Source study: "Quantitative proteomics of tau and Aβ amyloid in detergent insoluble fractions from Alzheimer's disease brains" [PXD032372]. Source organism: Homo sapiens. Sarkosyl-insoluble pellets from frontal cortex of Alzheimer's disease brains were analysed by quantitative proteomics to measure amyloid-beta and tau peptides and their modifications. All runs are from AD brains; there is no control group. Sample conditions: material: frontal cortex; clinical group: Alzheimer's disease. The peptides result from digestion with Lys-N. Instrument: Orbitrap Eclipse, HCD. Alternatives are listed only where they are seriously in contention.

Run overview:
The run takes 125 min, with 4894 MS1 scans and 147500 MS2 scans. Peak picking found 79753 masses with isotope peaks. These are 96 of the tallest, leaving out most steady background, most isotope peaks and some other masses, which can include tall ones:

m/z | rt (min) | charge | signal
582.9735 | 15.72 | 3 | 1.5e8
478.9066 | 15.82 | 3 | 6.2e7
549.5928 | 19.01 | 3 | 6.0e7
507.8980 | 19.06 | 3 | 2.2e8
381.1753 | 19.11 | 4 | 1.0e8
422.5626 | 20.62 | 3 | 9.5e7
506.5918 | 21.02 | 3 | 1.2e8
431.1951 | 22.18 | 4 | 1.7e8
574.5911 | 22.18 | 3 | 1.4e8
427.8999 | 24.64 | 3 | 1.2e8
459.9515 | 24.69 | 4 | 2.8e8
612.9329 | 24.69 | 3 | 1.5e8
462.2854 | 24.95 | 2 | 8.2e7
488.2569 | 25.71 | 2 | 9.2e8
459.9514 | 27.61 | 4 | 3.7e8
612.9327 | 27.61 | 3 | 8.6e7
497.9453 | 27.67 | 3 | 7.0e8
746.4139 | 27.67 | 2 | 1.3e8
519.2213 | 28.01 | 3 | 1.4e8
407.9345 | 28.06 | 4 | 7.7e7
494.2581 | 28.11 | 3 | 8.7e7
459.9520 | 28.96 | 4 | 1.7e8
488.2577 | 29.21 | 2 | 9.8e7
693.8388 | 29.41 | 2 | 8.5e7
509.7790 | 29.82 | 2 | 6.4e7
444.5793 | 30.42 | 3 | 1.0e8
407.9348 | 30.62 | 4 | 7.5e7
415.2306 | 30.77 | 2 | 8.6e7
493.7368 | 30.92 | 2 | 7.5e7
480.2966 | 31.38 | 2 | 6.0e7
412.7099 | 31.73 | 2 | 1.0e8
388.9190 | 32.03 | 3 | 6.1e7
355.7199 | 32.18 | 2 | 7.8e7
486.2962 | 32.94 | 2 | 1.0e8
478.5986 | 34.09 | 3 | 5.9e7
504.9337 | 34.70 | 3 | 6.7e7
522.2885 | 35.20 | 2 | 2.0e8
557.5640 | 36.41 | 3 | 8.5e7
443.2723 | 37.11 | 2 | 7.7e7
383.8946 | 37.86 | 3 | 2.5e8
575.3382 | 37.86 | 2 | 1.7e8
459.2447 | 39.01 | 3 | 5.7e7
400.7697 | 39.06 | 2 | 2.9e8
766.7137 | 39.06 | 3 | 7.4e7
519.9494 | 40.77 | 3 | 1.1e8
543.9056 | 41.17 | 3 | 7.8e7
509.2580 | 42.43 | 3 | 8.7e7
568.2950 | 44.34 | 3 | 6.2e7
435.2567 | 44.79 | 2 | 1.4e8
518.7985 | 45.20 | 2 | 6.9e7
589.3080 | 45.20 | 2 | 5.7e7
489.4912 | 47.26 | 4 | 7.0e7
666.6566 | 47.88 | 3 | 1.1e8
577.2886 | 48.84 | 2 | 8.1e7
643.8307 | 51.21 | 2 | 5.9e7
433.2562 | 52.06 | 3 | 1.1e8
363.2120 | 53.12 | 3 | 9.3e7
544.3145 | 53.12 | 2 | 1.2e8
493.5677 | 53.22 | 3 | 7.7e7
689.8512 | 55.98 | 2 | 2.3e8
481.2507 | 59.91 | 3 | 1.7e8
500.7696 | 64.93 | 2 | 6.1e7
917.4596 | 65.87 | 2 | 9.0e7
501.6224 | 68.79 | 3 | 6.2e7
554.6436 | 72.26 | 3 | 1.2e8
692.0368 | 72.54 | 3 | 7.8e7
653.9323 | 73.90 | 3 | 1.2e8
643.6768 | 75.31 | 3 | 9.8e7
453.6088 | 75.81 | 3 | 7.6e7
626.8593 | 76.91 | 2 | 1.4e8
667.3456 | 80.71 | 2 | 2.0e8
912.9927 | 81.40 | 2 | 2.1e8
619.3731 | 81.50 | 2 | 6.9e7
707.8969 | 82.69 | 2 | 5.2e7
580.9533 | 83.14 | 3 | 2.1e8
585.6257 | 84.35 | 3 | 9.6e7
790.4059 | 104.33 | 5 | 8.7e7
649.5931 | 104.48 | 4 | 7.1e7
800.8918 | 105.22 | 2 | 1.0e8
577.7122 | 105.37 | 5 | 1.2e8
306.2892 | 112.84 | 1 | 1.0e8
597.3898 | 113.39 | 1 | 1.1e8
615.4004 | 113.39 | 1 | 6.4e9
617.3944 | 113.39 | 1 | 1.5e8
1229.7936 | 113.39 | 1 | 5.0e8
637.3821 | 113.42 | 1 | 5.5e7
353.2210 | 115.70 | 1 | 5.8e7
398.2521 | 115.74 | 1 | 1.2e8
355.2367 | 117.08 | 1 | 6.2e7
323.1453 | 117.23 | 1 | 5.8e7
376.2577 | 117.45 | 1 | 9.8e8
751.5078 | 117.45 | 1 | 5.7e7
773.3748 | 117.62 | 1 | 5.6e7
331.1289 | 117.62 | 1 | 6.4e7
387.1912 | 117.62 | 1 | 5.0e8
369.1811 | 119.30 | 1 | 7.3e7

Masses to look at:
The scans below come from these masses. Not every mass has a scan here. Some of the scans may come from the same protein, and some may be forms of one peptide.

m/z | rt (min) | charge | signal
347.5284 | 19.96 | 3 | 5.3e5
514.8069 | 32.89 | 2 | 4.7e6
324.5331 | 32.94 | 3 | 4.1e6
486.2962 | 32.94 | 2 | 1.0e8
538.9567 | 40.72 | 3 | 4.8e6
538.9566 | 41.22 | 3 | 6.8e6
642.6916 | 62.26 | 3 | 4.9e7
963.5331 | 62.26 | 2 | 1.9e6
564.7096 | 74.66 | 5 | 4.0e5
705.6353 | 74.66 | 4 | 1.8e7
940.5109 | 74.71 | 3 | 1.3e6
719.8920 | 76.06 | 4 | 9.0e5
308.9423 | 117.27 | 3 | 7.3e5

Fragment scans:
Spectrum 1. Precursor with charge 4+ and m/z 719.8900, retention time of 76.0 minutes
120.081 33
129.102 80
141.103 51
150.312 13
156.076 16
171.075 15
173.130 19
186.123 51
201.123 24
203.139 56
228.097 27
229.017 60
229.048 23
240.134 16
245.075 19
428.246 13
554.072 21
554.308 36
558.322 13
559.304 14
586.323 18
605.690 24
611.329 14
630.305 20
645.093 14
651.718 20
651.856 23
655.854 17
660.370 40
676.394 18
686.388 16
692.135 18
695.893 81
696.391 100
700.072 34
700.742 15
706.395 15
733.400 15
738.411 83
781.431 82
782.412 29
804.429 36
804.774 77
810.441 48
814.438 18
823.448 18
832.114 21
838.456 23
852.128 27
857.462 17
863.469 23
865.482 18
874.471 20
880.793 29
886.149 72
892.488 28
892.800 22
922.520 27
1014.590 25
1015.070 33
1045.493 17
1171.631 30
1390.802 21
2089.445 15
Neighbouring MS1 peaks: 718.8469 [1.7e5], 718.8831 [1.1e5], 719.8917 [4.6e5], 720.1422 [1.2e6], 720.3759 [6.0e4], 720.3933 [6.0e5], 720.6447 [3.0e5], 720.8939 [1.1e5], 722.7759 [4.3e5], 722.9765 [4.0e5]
Rank 1: [Carbamidomethyl]-KELSDIAHRIVAPGKGILAADESTGSIA
Confidence: long shot, 30%
Alternatives: KELSD[Carbamidomethyl]IAHRIVAPGKGILAADESTGSIA (long shot, 20%); K[Carbamidomethyl]ELSDIAHRIVAPGKGILAADESTGSIA (long shot, 15%); KE[Carbamidomethyl]LSDIAHRIVAPGKGILAADESTGSIA (long shot, 15%)
Localization is not certain.
Matched peaks (best match):
186.123 b1
203.139 y2
428.246 b3
554.308 b9(2+)
558.322 b15(3+)
630.305 b5
651.856 b11-NH3(2+)
660.370 b11(2+)
676.394 b19(3+)
695.893 b12(2+)
696.391 b12(2+) 13C
700.072 b20(3+)
738.411 b21(3+)
781.431 b22(3+)
810.441 b23(3+)
814.438 b7
865.482 b16(2+)
1171.631 b22(2+)
1390.802 b12

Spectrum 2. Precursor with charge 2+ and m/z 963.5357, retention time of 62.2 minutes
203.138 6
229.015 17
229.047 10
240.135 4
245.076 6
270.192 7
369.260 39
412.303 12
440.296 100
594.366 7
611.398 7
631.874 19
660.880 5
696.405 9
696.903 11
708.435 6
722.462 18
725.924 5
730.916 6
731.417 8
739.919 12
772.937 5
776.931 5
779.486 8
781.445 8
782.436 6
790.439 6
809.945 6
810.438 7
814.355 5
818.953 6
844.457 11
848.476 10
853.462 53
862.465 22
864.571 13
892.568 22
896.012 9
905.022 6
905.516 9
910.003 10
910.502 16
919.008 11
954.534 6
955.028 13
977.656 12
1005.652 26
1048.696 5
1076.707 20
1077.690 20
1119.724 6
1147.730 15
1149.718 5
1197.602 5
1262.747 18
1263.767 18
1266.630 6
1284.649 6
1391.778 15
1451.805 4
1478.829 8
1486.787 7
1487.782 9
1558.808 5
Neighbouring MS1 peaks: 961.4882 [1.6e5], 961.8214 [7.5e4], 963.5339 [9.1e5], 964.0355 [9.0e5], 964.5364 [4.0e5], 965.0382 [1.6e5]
Rank 1: RIVAPGKGILAADESTGSIA
Confidence: near certain, 99%
Alternatives: nothing close
Matched peaks:
203.138 y2
245.076 int DE
270.192 b2
369.260 b3
412.303 a4
440.296 b4
594.366 b6
631.874 b13(2+)
696.405 b14(2+)
696.903 b14(2+) 13C
722.462 b7
730.916 b15-H2O(2+)
731.417 b15-H2O(2+) 13C
739.919 b15(2+)
779.486 b8
781.445 b16-H2O(2+)
790.439 b16(2+)
809.945 b17-H2O(2+)
810.438 b17-NH3(2+)
818.953 b17(2+)
853.462 b18-H2O(2+)
862.465 b18(2+)
864.571 a9
892.568 b9
910.003 b19-H2O(2+)
910.502 b19-NH3(2+)
919.008 b19(2+)
954.534 p-H2O(2+)
955.028 p-NH3(2+)
977.656 a10
1005.652 b10
1119.724 a12
1147.730 b12
1262.747 b13
1391.778 b14
1478.829 b15
1486.787 y16
1487.782 y16 13C

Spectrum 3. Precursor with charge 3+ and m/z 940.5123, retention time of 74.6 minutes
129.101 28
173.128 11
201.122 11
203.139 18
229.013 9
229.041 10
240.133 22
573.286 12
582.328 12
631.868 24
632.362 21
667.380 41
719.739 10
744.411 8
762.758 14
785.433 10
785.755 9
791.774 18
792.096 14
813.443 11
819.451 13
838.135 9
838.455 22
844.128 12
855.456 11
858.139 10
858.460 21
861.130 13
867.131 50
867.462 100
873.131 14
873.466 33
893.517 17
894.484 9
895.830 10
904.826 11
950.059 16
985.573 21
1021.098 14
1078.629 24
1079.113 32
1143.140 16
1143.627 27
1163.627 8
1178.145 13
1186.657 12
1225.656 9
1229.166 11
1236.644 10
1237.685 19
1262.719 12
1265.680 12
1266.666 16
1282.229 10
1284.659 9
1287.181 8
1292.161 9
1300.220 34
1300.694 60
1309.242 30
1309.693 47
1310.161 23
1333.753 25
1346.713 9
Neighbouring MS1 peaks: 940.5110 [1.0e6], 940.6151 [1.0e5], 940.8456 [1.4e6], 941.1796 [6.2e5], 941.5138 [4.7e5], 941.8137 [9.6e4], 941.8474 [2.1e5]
Relative to scan 2, the neutral mass is about 893.46 Da heavier. Shared peaks include scan 2's y2. Moved by the same mass, divided by the ion's charge: scan 2's b3 to 1262.719 (b11 here), b4 to 1333.753 (b12 here), b14(2+) to 1143.140 (b22(2+) here), b15(2+) to 1186.657 (b23(2+) here), b17(2+) to 1265.680 (b25(2+) here).
Rank 1: KELSDIAHRIVAPGKGILAADESTGSIA
Confidence: near certain, 99%
Alternatives: nothing close
Matched peaks:
203.139 y2
240.133 b2-H2O
573.286 b5
582.328 b10(2+)
631.868 b11(2+)
667.380 b12(2+)
744.411 b14(2+)
893.517 b17(2+)
950.059 b18(2+)
985.573 b19(2+)
1021.098 b20(2+)
1143.140 b22(2+)
1178.145 b23-NH3(2+)
1186.657 b23(2+)
1262.719 b11
1265.680 b25(2+)
1300.694 b26-NH3(2+)
1333.753 b12

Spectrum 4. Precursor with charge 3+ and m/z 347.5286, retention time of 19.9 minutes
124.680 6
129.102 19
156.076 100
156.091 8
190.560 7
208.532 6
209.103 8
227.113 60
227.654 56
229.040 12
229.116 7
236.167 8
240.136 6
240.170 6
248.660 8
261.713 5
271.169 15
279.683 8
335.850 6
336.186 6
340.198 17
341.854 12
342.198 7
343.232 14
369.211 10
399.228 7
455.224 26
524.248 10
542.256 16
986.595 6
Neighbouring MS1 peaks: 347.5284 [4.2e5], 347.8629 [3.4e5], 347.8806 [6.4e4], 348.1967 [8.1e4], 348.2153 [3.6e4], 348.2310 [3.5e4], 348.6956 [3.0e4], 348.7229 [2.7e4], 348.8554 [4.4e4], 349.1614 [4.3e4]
Rank 1: KKELSDIAH
Confidence: near certain, 99%
Alternatives: nothing close
Matched peaks:
129.102 b2(2+)
156.076 y1
209.103 y2-H2O
227.113 y2
229.116 int DI
240.170 b2-NH3
340.198 y3
341.854 p-NH3(3+)
369.211 b3-NH3
455.224 y4
524.248 y5-H2O
542.256 y5

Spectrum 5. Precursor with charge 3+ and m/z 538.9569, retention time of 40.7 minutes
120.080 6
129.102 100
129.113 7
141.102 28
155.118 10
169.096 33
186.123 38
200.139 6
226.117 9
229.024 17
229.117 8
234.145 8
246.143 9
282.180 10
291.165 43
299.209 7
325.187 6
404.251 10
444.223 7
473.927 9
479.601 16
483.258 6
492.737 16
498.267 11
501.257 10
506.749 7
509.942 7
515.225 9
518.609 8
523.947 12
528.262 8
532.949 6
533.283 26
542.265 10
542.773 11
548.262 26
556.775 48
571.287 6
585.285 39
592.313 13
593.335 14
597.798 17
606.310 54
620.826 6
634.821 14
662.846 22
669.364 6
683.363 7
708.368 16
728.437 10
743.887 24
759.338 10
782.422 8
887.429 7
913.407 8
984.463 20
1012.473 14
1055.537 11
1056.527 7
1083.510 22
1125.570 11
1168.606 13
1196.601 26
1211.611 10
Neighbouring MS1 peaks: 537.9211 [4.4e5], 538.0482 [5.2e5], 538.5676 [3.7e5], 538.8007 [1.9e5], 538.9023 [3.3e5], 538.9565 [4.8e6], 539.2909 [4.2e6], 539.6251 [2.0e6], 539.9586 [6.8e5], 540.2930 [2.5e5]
Rank 1: KADDGRPFPQVIK[Carbamidomethyl]S
Confidence: likely, 75%
Alternatives: nothing close
Matched peaks:
120.080 imm(F)
129.113 imm(R)
200.139 b2
291.165 y2
325.187 int PQV
404.251 y3
444.223 b8(2+)
532.949 p-H2O(3+)
533.283 p-NH3(3+)
548.262 b10-NH3(2+)
556.775 b10(2+)
593.335 y10(2+)
597.798 b11-NH3(2+)
606.310 b11(2+)
662.846 b12(2+)
708.368 y12(2+)
728.437 y6
743.887 y13(2+)
887.429 b8
1211.611 b11

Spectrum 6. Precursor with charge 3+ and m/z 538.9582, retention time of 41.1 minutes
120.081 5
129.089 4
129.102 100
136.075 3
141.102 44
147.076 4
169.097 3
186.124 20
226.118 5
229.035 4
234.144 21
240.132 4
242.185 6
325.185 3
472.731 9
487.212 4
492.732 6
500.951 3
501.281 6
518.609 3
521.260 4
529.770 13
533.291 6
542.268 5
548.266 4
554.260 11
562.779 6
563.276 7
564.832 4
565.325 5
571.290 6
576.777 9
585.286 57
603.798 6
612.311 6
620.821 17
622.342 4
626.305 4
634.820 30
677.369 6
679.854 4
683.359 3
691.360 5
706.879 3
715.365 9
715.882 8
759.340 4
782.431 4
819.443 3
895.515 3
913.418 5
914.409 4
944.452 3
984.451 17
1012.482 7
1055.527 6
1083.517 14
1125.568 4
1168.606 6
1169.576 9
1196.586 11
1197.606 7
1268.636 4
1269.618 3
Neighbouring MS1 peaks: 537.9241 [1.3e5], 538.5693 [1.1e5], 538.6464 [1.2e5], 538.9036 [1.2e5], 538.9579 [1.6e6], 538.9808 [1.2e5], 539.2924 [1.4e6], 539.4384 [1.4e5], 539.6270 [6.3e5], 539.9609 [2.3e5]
Rank 1: K[Carbamidomethyl]ADDGRPFPQVIKS
Confidence: likely, 65%
Alternatives: [Carbamidomethyl]-KADDGRPFPQVIKS (long shot, 25%)
Localization is not certain.
Matched peaks (best match):
120.081 b2-H2O(2+)
234.144 y2
240.132 b2-NH3
325.185 int PQV
472.731 b8(2+)
487.212 b4
521.260 b9(2+)
564.832 y10(2+)
576.777 b10-NH3(2+)
585.286 b10(2+)
622.342 y11(2+)
626.305 b11-NH3(2+)
634.820 b11(2+)
679.854 y12(2+)
691.360 b12(2+)
715.365 y13(2+)
944.452 b8
1169.576 b10
1268.636 b11

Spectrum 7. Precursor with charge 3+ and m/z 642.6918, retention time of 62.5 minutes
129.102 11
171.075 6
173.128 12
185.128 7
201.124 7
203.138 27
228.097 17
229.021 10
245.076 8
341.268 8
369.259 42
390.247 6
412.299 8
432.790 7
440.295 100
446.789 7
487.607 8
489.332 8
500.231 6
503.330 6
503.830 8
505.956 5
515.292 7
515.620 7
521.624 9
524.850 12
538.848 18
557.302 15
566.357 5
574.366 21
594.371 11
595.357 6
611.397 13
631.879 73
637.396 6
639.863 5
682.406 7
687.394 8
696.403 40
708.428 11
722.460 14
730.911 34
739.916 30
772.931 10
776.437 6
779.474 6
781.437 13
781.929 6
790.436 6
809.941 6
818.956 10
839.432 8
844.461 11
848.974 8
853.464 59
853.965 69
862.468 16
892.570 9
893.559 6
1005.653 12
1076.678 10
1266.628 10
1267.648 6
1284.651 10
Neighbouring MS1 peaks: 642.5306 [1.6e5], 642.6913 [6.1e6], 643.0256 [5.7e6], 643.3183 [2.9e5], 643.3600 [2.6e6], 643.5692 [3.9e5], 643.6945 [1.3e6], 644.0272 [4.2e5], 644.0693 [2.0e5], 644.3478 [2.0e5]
Same neutral mass as scan 2, in a different charge state and at about the same time. Recurring here: that scan's b10, b13(2+), b14(2+), b15(2+), b16(2+), b17(2+), b18(2+) and y2.
Rank 1: RIVAPGKGILAADESTGSIA
Confidence: near certain, 99%
Alternatives: nothing close
Matched peaks:
173.128 int SI-CO
185.128 y2-H2O
201.124 int SI
203.138 y2
245.076 int DE
341.268 a3
369.259 b3
390.247 b8(2+)
412.299 a4
440.295 b4
446.789 b9(2+)
503.330 b10(2+)
538.848 b11(2+)
574.366 b12(2+)
594.371 b6
631.879 b13(2+)
687.394 b14-H2O(2+)
696.403 b14(2+)
722.460 b7
730.911 b15-H2O(2+)
739.916 b15(2+)
781.437 b16-H2O(2+)
781.929 b16-NH3(2+)
790.436 b16(2+)
809.941 b17-H2O(2+)
818.956 b17(2+)
853.464 b18-H2O(2+)
853.965 b18-H2O(2+) 13C
862.468 b18(2+)
892.570 b9
1005.653 b10
1076.678 b11

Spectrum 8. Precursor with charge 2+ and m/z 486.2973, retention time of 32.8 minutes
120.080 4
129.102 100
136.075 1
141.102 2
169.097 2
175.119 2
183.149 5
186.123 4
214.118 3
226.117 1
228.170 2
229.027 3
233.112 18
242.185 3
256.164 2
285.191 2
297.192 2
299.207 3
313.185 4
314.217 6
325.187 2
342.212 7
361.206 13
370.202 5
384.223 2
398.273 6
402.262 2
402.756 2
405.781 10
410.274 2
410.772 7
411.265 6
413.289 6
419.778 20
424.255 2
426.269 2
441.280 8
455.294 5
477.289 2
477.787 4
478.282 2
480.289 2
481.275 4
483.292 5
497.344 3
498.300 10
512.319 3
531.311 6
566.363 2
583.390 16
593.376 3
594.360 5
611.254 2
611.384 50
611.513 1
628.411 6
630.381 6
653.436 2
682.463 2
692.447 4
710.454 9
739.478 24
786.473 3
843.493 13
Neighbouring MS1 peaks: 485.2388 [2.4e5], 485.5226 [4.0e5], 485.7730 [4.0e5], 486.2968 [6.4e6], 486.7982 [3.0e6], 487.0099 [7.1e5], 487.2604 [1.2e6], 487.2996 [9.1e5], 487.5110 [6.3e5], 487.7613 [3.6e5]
Rank 1: KGGVVGIKVD
Confidence: near certain, 99%
Alternatives: nothing close
Matched peaks:
169.097 b2-NH3
186.123 b2
214.118 int GGV
226.117 b3-NH3
228.170 int KV
233.112 y2
242.185 int IK
256.164 int GVV
297.192 b7-H2O(2+)
299.207 int GIK
313.185 int GGVV
314.217 a4
325.187 b4-NH3
342.212 b4
361.206 y3
398.273 int VGIK
410.772 b9-H2O(2+)
411.265 b9-NH3(2+)
419.778 b9(2+)
424.255 b5-NH3
441.280 b5
477.289 p-H2O(2+)
477.787 p-NH3(2+)
480.289 b6-H2O
481.275 b6-NH3
498.300 b6
531.311 y5
583.390 a7
593.376 b7-H2O
594.360 b7-NH3
611.384 b7
630.381 y6
739.478 b8
786.473 y8
843.493 y9

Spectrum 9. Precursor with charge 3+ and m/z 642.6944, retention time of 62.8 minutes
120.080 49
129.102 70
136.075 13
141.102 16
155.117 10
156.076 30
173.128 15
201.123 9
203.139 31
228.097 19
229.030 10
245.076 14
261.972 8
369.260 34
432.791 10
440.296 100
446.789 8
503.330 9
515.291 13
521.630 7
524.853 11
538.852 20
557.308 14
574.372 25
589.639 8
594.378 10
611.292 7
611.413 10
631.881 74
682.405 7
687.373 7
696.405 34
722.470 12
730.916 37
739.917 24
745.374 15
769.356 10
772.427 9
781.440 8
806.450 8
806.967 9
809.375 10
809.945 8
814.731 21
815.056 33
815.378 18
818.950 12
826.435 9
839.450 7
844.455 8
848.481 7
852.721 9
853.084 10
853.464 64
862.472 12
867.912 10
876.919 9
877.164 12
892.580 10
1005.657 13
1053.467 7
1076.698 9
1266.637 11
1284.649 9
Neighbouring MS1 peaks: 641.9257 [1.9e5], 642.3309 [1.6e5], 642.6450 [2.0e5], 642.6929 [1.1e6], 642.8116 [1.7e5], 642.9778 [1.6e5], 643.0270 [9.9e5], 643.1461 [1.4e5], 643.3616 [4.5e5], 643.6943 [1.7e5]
Same neutral mass as scan 2, at another charge. Shared peaks include that scan's b9, b10, b13(2+), b14(2+), b15(2+), b17(2+), b18(2+) and y2.
Rank 1: RIVAPGKGILAADESTGSIA
Confidence: near certain, 99%
Alternatives: nothing close
Matched peaks:
173.128 int SI-CO
201.123 int SI
203.139 y2
245.076 int DE
369.260 b3
440.296 b4
446.789 b9(2+)
503.330 b10(2+)
538.852 b11(2+)
574.372 b12(2+)
594.378 b6
631.881 b13(2+)
696.405 b14(2+)
722.470 b7
730.916 b15-H2O(2+)
739.917 b15(2+)
781.440 b16-H2O(2+)
809.945 b17-H2O(2+)
818.950 b17(2+)
853.464 b18-H2O(2+)
862.472 b18(2+)
892.580 b9
1005.657 b10
1076.698 b11

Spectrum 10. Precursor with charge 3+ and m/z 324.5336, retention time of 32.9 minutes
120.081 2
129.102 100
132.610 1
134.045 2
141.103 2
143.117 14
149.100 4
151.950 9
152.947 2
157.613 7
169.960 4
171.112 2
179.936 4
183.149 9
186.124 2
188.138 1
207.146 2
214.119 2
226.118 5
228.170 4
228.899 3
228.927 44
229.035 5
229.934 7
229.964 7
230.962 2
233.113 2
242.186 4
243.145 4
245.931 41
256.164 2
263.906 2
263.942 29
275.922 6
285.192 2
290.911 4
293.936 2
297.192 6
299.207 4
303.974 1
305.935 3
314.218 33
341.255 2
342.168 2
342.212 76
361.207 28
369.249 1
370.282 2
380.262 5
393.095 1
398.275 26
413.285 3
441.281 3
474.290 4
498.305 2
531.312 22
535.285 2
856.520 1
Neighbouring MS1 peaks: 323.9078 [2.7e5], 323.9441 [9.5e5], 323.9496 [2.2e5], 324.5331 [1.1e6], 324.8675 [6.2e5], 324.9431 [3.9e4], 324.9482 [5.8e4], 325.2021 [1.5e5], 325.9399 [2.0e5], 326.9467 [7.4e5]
Same neutral mass as scan 8, at another charge and at about the same time. Recurring here: scan 8's b2, b4, b5, b6, y2, y3 and y5.
Rank 1: KGGVVGIKVD
Confidence: near certain, 99%
Alternatives: nothing close
Matched peaks:
134.045 y1
186.124 b2
214.119 int GGV
226.118 b3-NH3
233.113 y2
243.145 b3
256.164 int GVV
297.192 b7-H2O(2+)
299.207 int GIK
314.218 a4
341.255 int IKV
342.212 b4
361.207 y3
369.249 int VVGI
398.275 int VGIK
413.285 a5
441.281 b5
474.290 y4
498.305 b6
531.312 y5

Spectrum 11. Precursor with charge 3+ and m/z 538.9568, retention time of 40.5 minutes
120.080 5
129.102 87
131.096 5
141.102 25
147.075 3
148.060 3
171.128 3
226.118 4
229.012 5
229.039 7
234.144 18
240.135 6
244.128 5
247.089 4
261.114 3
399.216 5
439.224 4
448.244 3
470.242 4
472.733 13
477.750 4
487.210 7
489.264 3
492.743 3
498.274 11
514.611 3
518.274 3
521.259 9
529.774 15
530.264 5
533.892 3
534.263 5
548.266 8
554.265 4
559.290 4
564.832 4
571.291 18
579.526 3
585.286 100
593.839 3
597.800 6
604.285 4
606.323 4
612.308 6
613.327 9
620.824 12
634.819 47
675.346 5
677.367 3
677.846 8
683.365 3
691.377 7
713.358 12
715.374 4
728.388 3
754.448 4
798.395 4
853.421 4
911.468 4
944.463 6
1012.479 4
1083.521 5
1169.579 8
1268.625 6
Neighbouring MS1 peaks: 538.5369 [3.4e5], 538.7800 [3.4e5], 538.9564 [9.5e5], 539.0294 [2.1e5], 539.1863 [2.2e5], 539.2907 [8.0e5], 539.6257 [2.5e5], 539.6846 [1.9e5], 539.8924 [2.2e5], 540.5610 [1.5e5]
Rank 1: [Carbamidomethyl]-KADDGRPFPQVIKS
Confidence: long shot, 15%
Alternatives: K[Carbamidomethyl]ADDGRPFPQVIKS (long shot, 10%); KAD[Carbamidomethyl]DGRPFPQVIKS (long shot, 5%); KADD[Carbamidomethyl]GRPFPQVIKS (long shot, 5%)
Localization is not certain.
Matched peaks (best match):
120.080 b2-H2O(2+)
226.118 int PQ
234.144 y2
240.135 b2-NH3
470.242 int PFPQ
472.733 b8(2+)
487.210 b4
521.259 b9(2+)
564.832 y10(2+)
585.286 b10(2+)
613.327 y11-H2O(2+)
634.819 b11(2+)
691.377 b12(2+)
715.374 y13(2+)
944.463 b8
1169.579 b10
1268.625 b11

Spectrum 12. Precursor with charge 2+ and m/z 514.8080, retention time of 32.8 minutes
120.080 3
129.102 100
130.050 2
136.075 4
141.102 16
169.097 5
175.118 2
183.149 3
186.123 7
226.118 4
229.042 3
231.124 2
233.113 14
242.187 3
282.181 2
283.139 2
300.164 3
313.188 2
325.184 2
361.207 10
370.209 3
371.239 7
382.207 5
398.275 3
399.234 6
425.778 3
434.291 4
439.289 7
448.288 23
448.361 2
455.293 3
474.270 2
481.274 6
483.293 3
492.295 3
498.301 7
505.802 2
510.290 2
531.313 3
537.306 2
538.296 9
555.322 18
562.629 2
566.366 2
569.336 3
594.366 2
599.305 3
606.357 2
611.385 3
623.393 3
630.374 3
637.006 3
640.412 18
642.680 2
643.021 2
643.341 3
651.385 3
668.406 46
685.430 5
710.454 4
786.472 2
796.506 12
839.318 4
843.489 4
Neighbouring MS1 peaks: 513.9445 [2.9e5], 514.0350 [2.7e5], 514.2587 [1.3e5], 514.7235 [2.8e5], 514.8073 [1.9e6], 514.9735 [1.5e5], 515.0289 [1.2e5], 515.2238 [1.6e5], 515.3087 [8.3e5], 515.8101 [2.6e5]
Compared with scan 8, this peptide measures about 57.02 Da heavier. Recurring here: that scan's y2, y3, y5, y6, y8 and y9. Moved by the same mass: that scan's b4 to 399.234, b5 to 498.301, b6 to 555.322, b7 to 668.406, b8 to 796.506.
Rank 1: [Carbamidomethyl]-KGGVVGIKVD
Confidence: likely, 80%
Alternatives: K[Carbamidomethyl]GGVVGIKVD (long shot, 10%)
Localization is not certain.
Matched peaks (best match):
186.123 b1
226.118 b2-NH3
233.113 y2
242.187 int IK
283.139 b3-NH3
300.164 b3
313.188 int GGVV
361.207 y3
371.239 a4
382.207 b4-NH3
398.275 int VGIK
399.234 b4
439.289 b9-H2O(2+)
448.288 b9(2+)
481.274 b5-NH3
498.301 b5
505.802 p-H2O(2+)
531.313 y5
537.306 b6-H2O
538.296 b6-NH3
555.322 b6
630.374 y6
640.412 a7
651.385 b7-NH3
668.406 b7
786.472 y8
796.506 b8
843.489 y9

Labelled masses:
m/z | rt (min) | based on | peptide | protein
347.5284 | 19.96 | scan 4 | KKELSDIAH | ALDOA
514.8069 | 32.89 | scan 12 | [Carbamidomethyl]-KGGVVGIKVD (site uncertain) | ALDOA
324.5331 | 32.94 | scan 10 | KGGVVGIKVD | ALDOA
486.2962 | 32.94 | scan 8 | KGGVVGIKVD | ALDOA
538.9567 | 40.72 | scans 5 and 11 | KADDGRPFPQVIK[Carbamidomethyl]S (uncertain) | ALDOA, if the peptide is right
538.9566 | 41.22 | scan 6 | K[Carbamidomethyl]ADDGRPFPQVIKS (site uncertain) | ALDOA
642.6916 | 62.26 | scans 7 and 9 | RIVAPGKGILAADESTGSIA | ALDOA
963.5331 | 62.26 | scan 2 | RIVAPGKGILAADESTGSIA | ALDOA
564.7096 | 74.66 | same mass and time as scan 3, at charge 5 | KELSDIAHRIVAPGKGILAADESTGSIA | ALDOA
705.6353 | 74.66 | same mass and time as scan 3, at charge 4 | KELSDIAHRIVAPGKGILAADESTGSIA | ALDOA
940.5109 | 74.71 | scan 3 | KELSDIAHRIVAPGKGILAADESTGSIA | ALDOA
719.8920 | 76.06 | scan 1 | [Carbamidomethyl]-KELSDIAHRIVAPGKGILAADESTGSIA (only a guess) | ALDOA, if the peptide is right
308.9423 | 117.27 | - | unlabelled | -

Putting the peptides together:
- Scans 2, 3, 4, 6, 7, 8, 9, 10 and 12: 5 peptides of Fructose-bisphosphate aldolase A (ALDOA, P04075). These scans cover residues 13-41 and 87-110 of its 364 residues. Scans 1, 5 and 11 may belong here too.